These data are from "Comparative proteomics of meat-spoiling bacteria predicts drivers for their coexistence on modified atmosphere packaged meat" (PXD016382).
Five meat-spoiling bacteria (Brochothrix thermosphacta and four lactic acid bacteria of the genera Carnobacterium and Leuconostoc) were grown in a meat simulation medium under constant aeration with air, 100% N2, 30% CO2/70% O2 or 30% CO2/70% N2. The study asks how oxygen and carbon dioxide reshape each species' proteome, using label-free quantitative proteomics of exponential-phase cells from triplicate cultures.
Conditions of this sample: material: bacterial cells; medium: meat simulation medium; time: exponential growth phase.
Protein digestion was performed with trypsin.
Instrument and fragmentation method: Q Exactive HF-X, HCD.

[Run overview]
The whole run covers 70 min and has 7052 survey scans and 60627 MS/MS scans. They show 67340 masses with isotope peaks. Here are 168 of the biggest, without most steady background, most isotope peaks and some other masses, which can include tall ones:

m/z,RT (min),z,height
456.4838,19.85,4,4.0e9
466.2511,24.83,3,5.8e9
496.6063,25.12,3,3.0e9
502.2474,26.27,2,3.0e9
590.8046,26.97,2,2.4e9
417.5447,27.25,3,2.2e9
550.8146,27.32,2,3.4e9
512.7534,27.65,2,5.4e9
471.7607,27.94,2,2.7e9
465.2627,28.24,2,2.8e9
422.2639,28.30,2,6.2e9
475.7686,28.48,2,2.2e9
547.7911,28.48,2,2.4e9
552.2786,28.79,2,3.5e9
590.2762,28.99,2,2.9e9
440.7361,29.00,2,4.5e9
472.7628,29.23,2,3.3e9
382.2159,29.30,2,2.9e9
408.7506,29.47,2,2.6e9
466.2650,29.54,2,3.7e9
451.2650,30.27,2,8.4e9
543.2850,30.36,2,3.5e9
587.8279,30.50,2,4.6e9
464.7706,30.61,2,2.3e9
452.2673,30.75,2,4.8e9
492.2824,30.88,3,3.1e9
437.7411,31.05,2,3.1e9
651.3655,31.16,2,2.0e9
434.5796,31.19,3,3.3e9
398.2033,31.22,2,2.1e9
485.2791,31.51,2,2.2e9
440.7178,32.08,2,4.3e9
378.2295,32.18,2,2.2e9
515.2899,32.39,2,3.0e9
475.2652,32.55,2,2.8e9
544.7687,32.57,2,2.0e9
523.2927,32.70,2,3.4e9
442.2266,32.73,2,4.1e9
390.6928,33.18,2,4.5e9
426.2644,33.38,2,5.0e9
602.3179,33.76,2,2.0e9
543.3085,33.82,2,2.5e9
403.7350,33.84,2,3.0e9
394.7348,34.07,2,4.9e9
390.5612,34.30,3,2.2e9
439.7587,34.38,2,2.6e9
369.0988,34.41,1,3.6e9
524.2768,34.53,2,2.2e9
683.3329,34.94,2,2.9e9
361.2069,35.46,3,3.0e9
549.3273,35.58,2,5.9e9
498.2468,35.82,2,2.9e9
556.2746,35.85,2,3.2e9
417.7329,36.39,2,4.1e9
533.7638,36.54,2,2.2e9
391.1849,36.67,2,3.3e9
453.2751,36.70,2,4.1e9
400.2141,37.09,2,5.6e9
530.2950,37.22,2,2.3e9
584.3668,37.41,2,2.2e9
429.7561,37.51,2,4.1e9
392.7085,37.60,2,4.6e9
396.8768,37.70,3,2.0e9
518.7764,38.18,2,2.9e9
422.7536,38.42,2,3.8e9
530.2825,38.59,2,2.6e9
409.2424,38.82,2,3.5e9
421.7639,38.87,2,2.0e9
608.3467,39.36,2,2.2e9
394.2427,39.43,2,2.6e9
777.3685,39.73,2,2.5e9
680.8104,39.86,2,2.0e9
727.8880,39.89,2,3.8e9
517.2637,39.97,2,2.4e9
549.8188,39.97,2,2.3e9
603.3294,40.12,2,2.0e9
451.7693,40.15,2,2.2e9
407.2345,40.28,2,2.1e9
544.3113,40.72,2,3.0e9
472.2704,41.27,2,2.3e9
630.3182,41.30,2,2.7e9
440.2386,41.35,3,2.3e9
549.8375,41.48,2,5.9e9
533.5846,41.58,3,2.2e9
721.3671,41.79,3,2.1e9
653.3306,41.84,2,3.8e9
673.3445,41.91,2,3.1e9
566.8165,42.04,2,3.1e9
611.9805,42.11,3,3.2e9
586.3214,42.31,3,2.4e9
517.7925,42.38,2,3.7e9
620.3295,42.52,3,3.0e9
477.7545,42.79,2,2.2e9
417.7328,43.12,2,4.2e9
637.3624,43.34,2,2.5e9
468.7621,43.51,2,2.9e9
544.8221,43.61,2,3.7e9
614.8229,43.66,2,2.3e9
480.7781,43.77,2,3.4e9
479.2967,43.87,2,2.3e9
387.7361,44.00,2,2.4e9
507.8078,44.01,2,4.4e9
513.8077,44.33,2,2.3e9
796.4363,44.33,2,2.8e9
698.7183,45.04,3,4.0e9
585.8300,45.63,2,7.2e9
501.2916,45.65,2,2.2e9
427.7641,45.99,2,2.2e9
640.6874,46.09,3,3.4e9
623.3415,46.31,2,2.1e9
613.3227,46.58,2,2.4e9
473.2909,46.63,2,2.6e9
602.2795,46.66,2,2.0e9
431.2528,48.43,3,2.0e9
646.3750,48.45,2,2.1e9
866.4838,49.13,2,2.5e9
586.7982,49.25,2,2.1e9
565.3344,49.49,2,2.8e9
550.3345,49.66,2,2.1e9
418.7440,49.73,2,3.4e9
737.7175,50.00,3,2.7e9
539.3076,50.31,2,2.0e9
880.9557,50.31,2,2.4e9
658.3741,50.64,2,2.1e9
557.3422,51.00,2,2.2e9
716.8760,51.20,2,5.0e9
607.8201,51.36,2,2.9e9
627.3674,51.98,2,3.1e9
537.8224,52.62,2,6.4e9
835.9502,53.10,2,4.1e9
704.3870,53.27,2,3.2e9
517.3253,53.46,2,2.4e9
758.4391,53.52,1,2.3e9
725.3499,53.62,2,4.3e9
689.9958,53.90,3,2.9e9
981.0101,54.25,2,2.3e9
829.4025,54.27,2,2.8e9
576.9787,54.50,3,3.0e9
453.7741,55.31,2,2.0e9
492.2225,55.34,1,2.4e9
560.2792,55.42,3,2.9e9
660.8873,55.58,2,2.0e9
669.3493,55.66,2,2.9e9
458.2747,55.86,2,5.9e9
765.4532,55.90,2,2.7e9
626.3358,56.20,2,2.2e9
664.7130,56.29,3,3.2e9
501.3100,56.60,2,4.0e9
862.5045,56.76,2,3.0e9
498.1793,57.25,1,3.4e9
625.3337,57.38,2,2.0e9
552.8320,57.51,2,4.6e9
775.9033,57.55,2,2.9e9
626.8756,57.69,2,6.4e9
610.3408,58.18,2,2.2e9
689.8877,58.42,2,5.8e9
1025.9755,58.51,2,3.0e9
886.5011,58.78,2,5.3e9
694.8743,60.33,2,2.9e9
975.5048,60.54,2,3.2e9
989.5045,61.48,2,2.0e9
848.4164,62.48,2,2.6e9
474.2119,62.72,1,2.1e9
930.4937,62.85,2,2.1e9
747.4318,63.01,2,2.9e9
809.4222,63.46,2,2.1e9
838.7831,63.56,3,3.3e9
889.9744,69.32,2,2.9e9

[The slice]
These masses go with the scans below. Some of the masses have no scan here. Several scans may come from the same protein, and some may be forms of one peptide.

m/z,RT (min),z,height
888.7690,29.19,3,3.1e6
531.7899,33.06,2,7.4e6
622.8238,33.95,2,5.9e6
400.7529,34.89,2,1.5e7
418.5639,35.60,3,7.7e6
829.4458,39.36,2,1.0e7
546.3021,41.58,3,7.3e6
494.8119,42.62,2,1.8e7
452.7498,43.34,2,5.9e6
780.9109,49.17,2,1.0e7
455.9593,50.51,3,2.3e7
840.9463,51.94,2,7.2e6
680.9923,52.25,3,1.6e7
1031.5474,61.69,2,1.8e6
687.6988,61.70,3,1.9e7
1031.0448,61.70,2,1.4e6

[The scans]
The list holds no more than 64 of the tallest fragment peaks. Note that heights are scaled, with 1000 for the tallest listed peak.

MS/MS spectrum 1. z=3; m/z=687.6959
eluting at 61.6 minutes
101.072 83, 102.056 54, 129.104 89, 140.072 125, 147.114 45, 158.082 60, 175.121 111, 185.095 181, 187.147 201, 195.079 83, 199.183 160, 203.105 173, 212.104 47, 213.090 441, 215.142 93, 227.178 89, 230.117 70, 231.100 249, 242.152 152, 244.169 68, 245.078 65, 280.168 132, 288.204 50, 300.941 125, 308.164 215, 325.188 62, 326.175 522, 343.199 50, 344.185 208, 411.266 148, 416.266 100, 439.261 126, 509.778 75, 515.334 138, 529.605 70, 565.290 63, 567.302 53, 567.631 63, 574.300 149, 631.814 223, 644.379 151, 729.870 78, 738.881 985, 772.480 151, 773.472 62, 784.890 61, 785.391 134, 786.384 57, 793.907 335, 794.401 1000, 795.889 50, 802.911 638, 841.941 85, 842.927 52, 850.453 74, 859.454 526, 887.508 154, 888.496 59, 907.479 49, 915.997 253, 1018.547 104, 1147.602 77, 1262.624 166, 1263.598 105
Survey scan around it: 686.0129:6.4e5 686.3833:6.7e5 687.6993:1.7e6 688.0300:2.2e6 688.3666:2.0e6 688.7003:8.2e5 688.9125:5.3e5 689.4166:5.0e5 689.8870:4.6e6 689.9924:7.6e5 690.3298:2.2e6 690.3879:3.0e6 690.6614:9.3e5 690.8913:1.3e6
Peptide: ETLLQTIDEMDKEVQIR (very strong)
Source protein: Chromosome partition protein Smc (smc, A0AB35FXT8)
Fragment ions: 101.072 immonium Q | 102.056 a1 | 175.121 y1 | 187.147 int(TL-CO) | 199.183 int(LL-CO) | 203.105 a2 | 212.104 int(QT-H2O) | 213.090 b2-H2O | 215.142 int(TL) | 227.178 int(LL) | 230.117 int(QT) | 231.100 b2 | 242.152 int(LQ) | 245.078 int(DE) | 288.204 y2 | 325.188 int(LQT-H2O) | 326.175 b3-H2O | 343.199 int(LQT) | 344.185 b3 | 416.266 y3 | 439.261 b4-H2O | 509.778 y8^2 | 515.334 y4 | 565.290 y9-H2O^2 | 574.300 y9^2 | 631.814 y10^2 | 644.379 y5 | 729.870 y12-H2O^2 | 738.881 y12^2 | 772.480 y6 | 793.907 y13-H2O^2 | 794.401 y13-NH3^2 | 802.911 y13^2 | 850.453 y14-H2O^2 | 859.454 y14^2 | 887.508 y7 | 907.479 y15-NH3^2 | 915.997 y15^2 | 1018.547 y8 | 1147.602 y9 | 1262.624 y10

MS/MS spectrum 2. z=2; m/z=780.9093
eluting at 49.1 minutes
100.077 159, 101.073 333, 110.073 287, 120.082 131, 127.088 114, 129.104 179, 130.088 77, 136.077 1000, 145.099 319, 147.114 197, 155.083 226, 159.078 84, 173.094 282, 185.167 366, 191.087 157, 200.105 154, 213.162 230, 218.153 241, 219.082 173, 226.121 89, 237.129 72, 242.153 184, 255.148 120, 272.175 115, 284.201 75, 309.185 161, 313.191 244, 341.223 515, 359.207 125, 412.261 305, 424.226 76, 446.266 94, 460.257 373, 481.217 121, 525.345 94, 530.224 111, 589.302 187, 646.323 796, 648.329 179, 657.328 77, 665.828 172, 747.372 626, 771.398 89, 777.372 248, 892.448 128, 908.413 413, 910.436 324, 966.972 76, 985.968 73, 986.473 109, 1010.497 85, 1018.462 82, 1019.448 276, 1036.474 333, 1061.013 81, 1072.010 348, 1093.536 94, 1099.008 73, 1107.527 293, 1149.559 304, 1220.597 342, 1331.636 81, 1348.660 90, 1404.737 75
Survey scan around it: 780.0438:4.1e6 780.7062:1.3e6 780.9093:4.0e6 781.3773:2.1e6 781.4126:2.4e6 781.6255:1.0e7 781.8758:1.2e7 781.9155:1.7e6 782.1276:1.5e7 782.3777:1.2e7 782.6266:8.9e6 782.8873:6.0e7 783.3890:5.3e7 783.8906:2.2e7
Peptide: VLQALQMESDDLAK (very strong)
Source protein: Chromosome partition protein Smc (smc, A0AB35FXT8)
Fragment ions: 101.073 immonium Q | 129.104 y1-H2O | 130.088 y1-NH3 | 147.114 y1 | 185.167 a2 | 213.162 b2 | 218.153 y2 | 313.191 int(LQA) | 341.223 b3 | 412.261 b4 | 446.266 y4 | 525.345 b5 | 648.329 y6 | 665.828 y12-H2O^2 | 777.372 y7 | 908.413 y8 | 1018.462 y9-H2O | 1019.448 y9-NH3 | 1036.474 y9 | 1149.559 y10 | 1220.597 y11 | 1331.636 y12-NH3 | 1348.660 y12
Likely co-fragmented peptide: ATADSPIHVVAENVHWEDNGAYTGETSPR (4+), giving 173.094 b2 | 272.175 y2 | 359.207 y3 | 460.257 y4 | 589.302 y5 | 646.323 y6 | 747.372 y7 | 910.436 y8 | 1404.737 b14

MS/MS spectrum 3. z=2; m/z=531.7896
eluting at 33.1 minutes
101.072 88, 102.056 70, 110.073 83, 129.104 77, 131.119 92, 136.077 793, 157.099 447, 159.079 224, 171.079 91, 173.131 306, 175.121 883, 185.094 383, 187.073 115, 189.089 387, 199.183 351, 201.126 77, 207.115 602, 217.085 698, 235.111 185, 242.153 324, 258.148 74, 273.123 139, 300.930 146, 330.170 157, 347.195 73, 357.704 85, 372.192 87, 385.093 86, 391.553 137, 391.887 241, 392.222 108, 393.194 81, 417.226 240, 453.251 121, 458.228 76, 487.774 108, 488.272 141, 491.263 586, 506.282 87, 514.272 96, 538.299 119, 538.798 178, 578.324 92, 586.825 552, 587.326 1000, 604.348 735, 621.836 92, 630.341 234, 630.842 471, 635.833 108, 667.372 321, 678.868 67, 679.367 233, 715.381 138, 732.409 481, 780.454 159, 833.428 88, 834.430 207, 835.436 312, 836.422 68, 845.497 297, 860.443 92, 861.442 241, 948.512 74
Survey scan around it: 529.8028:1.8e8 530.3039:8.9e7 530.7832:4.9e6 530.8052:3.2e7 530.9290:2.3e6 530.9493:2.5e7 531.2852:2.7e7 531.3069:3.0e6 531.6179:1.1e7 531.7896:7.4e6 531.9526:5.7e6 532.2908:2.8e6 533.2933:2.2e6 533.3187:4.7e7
Peptide: SELQISQTR isolated at M+1 (very strong)
Source protein: Chromosome partition protein Smc (smc, A0AB35FXT8)
Fragment ions: 101.072 immonium Q | 102.056 immonium E | 175.121 y1 | 189.089 a2 | 217.085 b2 | 330.170 b3 | 357.704 y6-H2O^2 | 458.228 b4 | 487.774 y8^2 | 488.272 y8^2 iso1 | 491.263 y4 | 587.326 y5-NH3 | 604.348 y5 | 715.381 y6-NH3 | 732.409 y6 | 845.497 y7

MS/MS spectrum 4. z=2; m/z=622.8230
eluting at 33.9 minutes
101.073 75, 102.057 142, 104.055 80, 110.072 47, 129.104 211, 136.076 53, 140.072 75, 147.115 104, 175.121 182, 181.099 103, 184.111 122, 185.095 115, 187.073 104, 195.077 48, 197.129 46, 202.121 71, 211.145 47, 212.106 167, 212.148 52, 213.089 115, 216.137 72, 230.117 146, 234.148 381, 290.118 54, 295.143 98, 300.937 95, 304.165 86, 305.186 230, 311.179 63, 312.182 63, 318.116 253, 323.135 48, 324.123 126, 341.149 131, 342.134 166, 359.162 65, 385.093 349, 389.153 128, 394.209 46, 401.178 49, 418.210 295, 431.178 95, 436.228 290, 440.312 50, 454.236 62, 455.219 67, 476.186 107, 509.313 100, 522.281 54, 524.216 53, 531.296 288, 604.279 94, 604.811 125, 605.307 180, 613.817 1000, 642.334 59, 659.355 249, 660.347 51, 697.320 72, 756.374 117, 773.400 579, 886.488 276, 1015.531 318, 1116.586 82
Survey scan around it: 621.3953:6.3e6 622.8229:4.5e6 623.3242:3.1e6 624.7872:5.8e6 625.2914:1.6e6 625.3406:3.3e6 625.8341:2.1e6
Peptide: QTELNQLNER (very strong)
Source protein: Chromosome partition protein Smc (smc, A0AB35FXT8)
Fragment ions: 101.073 a1 | 102.057 immonium E | 175.121 y1 | 202.121 a2 | 212.106 b2-H2O | 213.089 b2-NH3 | 230.117 b2 | 304.165 y2 | 341.149 b3-H2O | 342.134 b3-NH3 | 359.162 b3 | 418.210 y3 | 454.236 b4-H2O | 455.219 b4-NH3 | 531.296 y4 | 613.817 p-H2O^2 | 642.334 y5-NH3 | 659.355 y5 | 697.320 b6-NH3 | 756.374 y6-NH3 | 773.400 y6 | 886.488 y7 | 1015.531 y8 | 1116.586 y9

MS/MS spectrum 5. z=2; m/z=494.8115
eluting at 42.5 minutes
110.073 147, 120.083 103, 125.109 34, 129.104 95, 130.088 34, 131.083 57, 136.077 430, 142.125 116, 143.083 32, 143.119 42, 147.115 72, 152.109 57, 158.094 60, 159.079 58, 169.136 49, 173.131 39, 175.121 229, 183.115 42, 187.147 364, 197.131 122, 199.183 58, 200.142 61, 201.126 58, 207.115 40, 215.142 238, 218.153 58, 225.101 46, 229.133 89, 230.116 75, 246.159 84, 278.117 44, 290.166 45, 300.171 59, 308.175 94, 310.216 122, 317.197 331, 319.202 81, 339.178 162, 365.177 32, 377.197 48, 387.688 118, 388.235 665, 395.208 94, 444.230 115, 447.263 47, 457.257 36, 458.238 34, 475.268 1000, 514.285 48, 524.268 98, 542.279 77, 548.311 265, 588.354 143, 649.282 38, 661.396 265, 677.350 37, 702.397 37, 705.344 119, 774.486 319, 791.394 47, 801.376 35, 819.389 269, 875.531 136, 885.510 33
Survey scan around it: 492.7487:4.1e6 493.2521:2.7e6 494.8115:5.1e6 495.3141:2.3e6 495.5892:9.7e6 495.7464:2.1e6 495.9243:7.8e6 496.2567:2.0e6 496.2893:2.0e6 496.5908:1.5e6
Peptide: LTLLTQTAK (very strong)
Source protein: Chromosome partition protein Smc (smc, A0AB35FXT8)
Fragment ions: 129.104 y1-H2O | 130.088 y1-NH3 | 147.115 y1 | 187.147 a2 | 197.131 b2-H2O | 200.142 y2-H2O | 201.126 y2-NH3 | 215.142 b2 | 218.153 y2 | 310.216 b3-H2O | 319.202 y3 | 447.263 y4 | 548.311 y5 | 661.396 y6 | 774.486 y7 | 875.531 y8

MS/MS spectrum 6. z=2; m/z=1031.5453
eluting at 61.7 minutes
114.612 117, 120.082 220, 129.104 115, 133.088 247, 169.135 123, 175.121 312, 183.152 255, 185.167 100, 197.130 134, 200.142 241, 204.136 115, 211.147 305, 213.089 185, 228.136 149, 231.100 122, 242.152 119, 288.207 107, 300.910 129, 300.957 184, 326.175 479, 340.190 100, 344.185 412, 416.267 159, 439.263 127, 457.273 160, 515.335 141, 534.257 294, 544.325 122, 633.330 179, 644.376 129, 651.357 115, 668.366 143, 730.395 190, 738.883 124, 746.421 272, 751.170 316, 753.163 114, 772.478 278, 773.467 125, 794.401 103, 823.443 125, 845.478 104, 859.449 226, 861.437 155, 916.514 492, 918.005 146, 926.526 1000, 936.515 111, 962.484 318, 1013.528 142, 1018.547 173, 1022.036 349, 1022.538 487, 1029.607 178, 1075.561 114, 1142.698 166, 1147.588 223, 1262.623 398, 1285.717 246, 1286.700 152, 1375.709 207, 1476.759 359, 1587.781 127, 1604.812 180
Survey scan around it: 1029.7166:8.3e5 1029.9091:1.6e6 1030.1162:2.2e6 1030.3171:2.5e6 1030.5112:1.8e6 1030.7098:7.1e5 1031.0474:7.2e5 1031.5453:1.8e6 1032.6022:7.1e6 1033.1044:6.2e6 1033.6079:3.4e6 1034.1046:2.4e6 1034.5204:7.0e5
Peptide: ETLLQTIDEMDKEVQIR isolated at M+1 (very strong)
Source protein: Chromosome partition protein Smc (smc, A0AB35FXT8)
Fragment ions: 175.121 y1 | 213.089 b2-H2O | 231.100 b2 | 288.207 y2 | 326.175 b3-H2O | 344.185 b3 | 416.267 y3 | 439.263 b4-H2O | 457.273 b4 | 515.335 y4 | 644.376 y5 | 668.366 b6-H2O | 738.883 y12^2 | 772.478 y6 | 794.401 y13-NH3^2 | 859.449 y14^2 | 1018.547 y8 | 1022.036 p-H2O^2 | 1022.538 p-NH3^2 | 1147.588 y9 | 1262.623 y10 | 1375.709 y11 | 1476.759 y12 | 1587.781 y13-NH3 | 1604.812 y13

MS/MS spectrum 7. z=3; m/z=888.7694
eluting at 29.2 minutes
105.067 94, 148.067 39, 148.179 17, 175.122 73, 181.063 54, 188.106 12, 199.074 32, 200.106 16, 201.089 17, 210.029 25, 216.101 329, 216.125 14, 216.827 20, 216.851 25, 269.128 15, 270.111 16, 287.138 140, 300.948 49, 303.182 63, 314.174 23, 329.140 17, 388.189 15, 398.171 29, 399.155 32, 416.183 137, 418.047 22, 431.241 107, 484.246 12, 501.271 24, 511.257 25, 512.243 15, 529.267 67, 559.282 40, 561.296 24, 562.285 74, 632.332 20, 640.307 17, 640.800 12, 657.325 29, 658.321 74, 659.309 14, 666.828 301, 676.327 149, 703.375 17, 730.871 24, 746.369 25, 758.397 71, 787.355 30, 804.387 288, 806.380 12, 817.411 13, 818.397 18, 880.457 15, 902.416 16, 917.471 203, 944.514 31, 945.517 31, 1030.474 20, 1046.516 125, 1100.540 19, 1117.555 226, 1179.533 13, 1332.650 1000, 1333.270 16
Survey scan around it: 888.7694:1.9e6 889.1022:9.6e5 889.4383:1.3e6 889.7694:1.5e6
Peptide: no confident match

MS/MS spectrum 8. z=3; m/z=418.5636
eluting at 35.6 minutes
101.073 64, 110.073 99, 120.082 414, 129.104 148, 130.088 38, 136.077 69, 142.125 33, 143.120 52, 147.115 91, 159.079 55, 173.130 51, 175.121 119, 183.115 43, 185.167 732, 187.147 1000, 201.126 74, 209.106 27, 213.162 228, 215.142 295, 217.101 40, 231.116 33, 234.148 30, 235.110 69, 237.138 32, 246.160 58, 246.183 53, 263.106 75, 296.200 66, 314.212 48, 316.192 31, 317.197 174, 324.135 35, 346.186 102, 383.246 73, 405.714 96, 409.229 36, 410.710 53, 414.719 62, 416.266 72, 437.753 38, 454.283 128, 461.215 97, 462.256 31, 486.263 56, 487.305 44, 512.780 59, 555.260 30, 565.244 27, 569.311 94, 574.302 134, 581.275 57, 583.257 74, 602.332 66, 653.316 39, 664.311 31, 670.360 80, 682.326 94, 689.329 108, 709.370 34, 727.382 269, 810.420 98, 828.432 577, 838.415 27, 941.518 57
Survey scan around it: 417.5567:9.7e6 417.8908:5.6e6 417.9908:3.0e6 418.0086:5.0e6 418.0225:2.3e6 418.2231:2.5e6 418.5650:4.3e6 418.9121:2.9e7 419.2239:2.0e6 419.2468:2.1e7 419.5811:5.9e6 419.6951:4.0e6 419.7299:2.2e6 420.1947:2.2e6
Peptide: FKQTFDAVAAR (strong)
Source protein: Chromosome partition protein Smc (smc, A0AB35FXT8)
Fragment ions: 101.073 immonium Q | 120.082 immonium F | 175.121 y1 | 246.160 y2 | 317.197 y3 | 410.710 b7-H2O^2 | 416.266 y4 | 487.305 y5 | 602.332 y6 | 810.420 a7 | 838.415 b7
Likely co-fragmented peptide: FDIDGNR (2+), giving 263.106 b2 | 346.186 y3 | 461.215 y4 | 574.302 y5 | 689.329 y6

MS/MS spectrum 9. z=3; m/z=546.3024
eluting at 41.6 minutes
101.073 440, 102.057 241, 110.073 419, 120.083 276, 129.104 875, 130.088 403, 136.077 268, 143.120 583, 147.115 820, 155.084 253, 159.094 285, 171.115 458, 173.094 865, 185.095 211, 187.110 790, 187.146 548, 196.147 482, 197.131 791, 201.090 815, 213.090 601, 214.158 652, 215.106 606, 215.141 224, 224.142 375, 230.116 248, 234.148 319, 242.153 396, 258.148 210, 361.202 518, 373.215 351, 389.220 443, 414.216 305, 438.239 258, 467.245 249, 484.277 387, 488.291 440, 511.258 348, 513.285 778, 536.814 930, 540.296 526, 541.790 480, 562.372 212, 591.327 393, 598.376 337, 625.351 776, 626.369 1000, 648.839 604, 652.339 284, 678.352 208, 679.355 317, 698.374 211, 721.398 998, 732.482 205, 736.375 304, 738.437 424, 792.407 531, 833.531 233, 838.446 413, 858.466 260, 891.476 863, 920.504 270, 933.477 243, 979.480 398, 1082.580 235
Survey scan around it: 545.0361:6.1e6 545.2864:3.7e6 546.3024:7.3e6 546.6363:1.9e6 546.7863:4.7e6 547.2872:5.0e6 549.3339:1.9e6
Peptide: QLVDVDTQLHVNQK (very strong)
Source protein: Chromosome partition protein Smc (smc, A0AB35FXT8)
Fragment ions: 101.073 a1 | 110.073 immonium H | 129.104 y1-H2O | 130.088 y1-NH3 | 147.115 y1 | 214.158 a2 | 224.142 b2-H2O | 242.153 b2 | 258.148 y2-NH3 | 389.220 y3 | 438.239 b4-H2O | 484.277 y8^2 | 488.291 y4 | 540.296 p-H2O^3 | 541.790 y9^2 | 591.327 y10^2 | 625.351 y5 | 648.839 y11^2 | 652.339 b6-H2O | 698.374 y12^2 | 738.437 y6 | 1082.580 y9

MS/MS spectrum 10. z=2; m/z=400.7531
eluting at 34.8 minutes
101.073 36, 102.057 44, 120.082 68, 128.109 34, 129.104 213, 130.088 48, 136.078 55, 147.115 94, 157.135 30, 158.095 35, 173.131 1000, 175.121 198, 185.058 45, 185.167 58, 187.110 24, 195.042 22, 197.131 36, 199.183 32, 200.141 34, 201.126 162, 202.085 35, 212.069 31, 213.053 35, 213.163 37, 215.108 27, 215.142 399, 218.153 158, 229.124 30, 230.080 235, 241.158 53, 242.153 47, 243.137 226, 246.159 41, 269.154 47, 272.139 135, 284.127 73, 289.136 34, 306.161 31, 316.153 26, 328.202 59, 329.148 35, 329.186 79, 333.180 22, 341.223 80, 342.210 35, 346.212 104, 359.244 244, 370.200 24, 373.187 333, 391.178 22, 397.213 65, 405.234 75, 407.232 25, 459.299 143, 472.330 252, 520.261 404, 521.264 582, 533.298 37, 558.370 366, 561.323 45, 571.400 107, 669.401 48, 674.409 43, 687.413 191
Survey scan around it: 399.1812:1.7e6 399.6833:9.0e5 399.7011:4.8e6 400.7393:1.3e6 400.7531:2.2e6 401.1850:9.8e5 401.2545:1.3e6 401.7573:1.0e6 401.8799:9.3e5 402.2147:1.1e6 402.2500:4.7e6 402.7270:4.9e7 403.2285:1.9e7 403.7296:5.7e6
Peptide: LEVIQAK (strong)
Source protein: Chromosome partition protein Smc (smc, A0AB35FXT8)
Fragment ions: 101.073 immonium Q | 102.057 immonium E | 129.104 y1-H2O | 130.088 y1-NH3 | 147.115 y1 | 200.141 y2-H2O | 201.126 y2-NH3 | 215.142 a2 | 218.153 y2 | 243.137 b2 | 328.202 y3-H2O | 329.186 y3-NH3 | 341.223 int(VIQ) | 342.210 b3 | 346.212 y3 | 459.299 y4 | 558.370 y5 | 669.401 y6-H2O | 687.413 y6

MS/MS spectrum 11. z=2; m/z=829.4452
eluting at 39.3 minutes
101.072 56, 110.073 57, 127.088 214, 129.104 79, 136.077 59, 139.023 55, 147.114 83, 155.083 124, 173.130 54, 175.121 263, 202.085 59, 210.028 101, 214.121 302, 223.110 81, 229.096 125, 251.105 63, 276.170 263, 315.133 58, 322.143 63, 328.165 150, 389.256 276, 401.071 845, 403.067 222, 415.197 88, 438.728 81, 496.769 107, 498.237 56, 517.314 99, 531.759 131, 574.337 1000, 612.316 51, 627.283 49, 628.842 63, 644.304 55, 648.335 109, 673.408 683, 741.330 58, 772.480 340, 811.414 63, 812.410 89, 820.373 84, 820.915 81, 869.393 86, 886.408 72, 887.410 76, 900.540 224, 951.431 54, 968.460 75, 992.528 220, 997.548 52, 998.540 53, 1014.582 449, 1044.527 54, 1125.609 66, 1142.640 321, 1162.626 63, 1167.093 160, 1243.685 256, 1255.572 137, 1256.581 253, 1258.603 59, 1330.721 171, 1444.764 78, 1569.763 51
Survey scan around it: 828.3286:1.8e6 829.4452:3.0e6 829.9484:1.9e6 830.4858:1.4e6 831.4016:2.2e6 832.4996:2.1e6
Peptide: VNNSTQNQVVGQLTR (very strong)
Source protein: Chromosome partition protein Smc (smc, A0AB35FXT8)
Fragment ions: 101.072 immonium Q | 175.121 y1 | 202.085 int(NS) | 214.121 b2 | 229.096 int(NN) | 276.170 y2 | 328.165 b3 | 389.256 y3 | 415.197 b4 | 498.237 b5-H2O | 517.314 y4 | 574.337 y5 | 627.283 b6-NH3 | 644.304 b6 | 673.408 y6 | 741.330 b7-NH3 | 772.480 y7 | 869.393 b8-NH3 | 886.408 b8 | 887.410 b8 iso1 | 900.540 y8 | 968.460 b9-NH3 | 997.548 y9-NH3 | 1014.582 y9 | 1125.609 y10-NH3 | 1142.640 y10 | 1243.685 y11 | 1330.721 y12 | 1444.764 y13

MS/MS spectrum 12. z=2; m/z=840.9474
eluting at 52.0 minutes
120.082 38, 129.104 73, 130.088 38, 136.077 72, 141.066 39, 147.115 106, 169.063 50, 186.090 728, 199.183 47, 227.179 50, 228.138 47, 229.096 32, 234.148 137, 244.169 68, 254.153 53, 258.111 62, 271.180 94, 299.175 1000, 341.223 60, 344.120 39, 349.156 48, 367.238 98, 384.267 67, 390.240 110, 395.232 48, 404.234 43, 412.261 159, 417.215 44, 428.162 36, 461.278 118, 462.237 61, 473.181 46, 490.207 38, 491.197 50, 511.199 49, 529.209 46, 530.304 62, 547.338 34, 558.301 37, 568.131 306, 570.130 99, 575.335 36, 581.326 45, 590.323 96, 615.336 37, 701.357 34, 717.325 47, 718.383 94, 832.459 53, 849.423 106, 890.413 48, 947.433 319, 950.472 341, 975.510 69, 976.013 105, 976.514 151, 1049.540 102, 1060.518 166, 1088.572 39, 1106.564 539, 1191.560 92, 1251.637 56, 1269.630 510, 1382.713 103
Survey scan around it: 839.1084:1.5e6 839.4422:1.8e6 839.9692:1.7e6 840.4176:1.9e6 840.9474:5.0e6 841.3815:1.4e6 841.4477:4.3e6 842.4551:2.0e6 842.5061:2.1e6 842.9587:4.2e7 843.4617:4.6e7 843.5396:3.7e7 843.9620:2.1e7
Peptide: ANLLYGVTMQEAGVSK (very strong)
Source protein: Chromosome partition protein Smc (smc, A0AB35FXT8)
Fragment ions: 129.104 y1-H2O | 130.088 y1-NH3 | 136.077 immonium Y | 147.115 y1 | 169.063 b2-NH3 | 186.090 b2 | 199.183 int(LL-CO) | 227.179 int(LL) | 228.138 int(NL) | 234.148 y2 | 258.111 int(QE) | 271.180 a3 | 299.175 b3 | 341.223 int(NLL) | 384.267 a4 | 390.240 y4 | 395.232 b4-NH3 | 412.261 b4 | 461.278 y5 | 558.301 b5-NH3 | 590.323 y6 | 701.357 y7-NH3 | 718.383 y7 | 832.459 b8 | 849.423 y8 | 950.472 y9 | 1049.540 y10 | 1106.564 y11 | 1269.630 y12 | 1382.713 y13
Likely co-fragmented peptide: NGGNFMIGGDDAQAWK (2+), giving 229.096 b3 | 404.234 y3 | 490.207 b5 | 890.413 y8 | 947.433 y9 | 1060.518 y10 | 1191.560 y11

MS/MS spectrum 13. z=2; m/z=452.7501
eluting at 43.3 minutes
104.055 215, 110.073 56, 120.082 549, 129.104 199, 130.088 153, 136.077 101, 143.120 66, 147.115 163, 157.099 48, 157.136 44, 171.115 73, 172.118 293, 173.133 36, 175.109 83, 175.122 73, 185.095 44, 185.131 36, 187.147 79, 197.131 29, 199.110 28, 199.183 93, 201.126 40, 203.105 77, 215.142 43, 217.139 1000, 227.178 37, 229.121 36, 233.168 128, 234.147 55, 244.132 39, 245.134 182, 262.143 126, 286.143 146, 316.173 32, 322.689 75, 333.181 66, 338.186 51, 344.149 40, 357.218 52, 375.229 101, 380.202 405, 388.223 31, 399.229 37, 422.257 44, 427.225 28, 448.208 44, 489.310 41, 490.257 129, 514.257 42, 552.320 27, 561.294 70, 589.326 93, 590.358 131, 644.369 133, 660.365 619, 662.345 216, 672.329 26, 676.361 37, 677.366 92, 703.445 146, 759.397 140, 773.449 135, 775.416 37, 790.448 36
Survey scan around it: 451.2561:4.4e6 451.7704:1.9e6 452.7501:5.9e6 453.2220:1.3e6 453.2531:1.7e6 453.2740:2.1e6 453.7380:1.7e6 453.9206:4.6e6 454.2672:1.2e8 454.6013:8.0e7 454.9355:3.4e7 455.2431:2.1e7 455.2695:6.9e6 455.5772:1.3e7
Peptide: MIAVDLDK (very strong)
Source protein: Chromosome partition protein Smc (smc, A0AB35FXT8)
Fragment ions: 104.055 immonium M | 129.104 y1-H2O | 130.088 y1-NH3 | 143.120 int(AV-CO) | 147.115 y1 | 157.136 int(IA-CO) | 171.115 int(AV) | 185.131 int(IA) | 201.126 int(DL-CO) | 217.139 a2 | 229.121 int(DL) | 244.132 y2-H2O | 245.134 b2 | 262.143 y2 | 286.143 int(AVD) | 316.173 b3 | 344.149 int(DLD) | 357.218 y3-H2O | 375.229 y3 | 399.229 int(IAVD) | 490.257 y4 | 589.326 y5 | 660.365 y6 | 773.449 y7

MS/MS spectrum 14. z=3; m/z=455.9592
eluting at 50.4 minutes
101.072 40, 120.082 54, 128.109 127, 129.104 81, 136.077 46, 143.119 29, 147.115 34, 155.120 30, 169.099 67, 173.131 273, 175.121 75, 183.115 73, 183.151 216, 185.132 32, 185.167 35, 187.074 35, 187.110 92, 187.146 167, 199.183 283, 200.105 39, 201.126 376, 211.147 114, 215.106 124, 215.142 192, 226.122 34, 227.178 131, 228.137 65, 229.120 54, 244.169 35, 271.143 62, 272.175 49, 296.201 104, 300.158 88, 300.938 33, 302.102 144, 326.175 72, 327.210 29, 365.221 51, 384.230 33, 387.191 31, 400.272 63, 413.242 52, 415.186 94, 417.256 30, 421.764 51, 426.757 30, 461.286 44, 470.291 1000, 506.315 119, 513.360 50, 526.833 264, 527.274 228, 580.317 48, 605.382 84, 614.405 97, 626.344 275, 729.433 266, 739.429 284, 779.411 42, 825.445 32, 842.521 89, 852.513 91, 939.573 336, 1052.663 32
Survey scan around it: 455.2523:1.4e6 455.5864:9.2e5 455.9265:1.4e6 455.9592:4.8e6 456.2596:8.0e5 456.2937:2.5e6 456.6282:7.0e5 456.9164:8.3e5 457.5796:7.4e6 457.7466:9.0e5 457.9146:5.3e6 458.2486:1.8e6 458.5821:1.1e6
Peptide: VTILPIDTIKPR (very strong)
Source protein: Chromosome partition protein Smc (smc, A0AB35FXT8)
Fragment ions: 173.131 a2 | 175.121 y1 | 183.115 b2-H2O | 183.151 int(LP-CO) | 187.146 int(TI-CO) | 199.183 int(IL-CO) | 201.126 b2 | 211.147 int(LP) | 215.142 int(TI) | 227.178 int(IL) | 229.120 int(ID) | 272.175 y2 | 296.201 b3-H2O | 326.175 int(PID) | 365.221 y6^2 | 400.272 y3 | 421.764 y7^2 | 461.286 y8-H2O^2 | 470.291 y8^2 | 513.360 y4 | 526.833 y9^2 | 614.405 y5 | 729.433 y6 | 842.521 y7 | 939.573 y8 | 1052.663 y9
Likely co-fragmented peptide: VDADLIIVGAHSR (3+), giving 215.106 b2 | 527.274 y5 | 626.344 y6 | 739.429 y7 | 852.513 y8

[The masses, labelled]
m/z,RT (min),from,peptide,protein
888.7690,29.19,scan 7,unlabelled,-
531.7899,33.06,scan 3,SELQISQTR isolated at M+1,smc
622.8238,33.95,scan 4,QTELNQLNER,smc
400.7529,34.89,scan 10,LEVIQAK,smc
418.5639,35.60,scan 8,FKQTFDAVAAR,smc
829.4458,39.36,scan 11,VNNSTQNQVVGQLTR,smc
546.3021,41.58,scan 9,QLVDVDTQLHVNQK,smc
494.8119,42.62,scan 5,LTLLTQTAK,smc
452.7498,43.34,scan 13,MIAVDLDK,smc
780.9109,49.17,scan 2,VLQALQMESDDLAK,smc
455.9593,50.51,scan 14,VTILPIDTIKPR,smc
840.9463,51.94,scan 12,ANLLYGVTMQEAGVSK,smc
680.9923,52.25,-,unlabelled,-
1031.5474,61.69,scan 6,ETLLQTIDEMDKEVQIR isolated at M+1,smc
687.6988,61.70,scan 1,ETLLQTIDEMDKEVQIR,smc
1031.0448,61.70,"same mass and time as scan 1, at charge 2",ETLLQTIDEMDKEVQIR,smc

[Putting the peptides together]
- Scans 1, 2, 3, 4, 5, 6, 8, 9, 10, 11, 12, 13 and 14: 12 peptides of Chromosome partition protein Smc (smc, A0AB35FXT8). These scans cover residues 573-584, 675-693, 711-719, 747-774, 880-886, 917-931, 1014-1041 and 1155-1178 of its 1184 residues.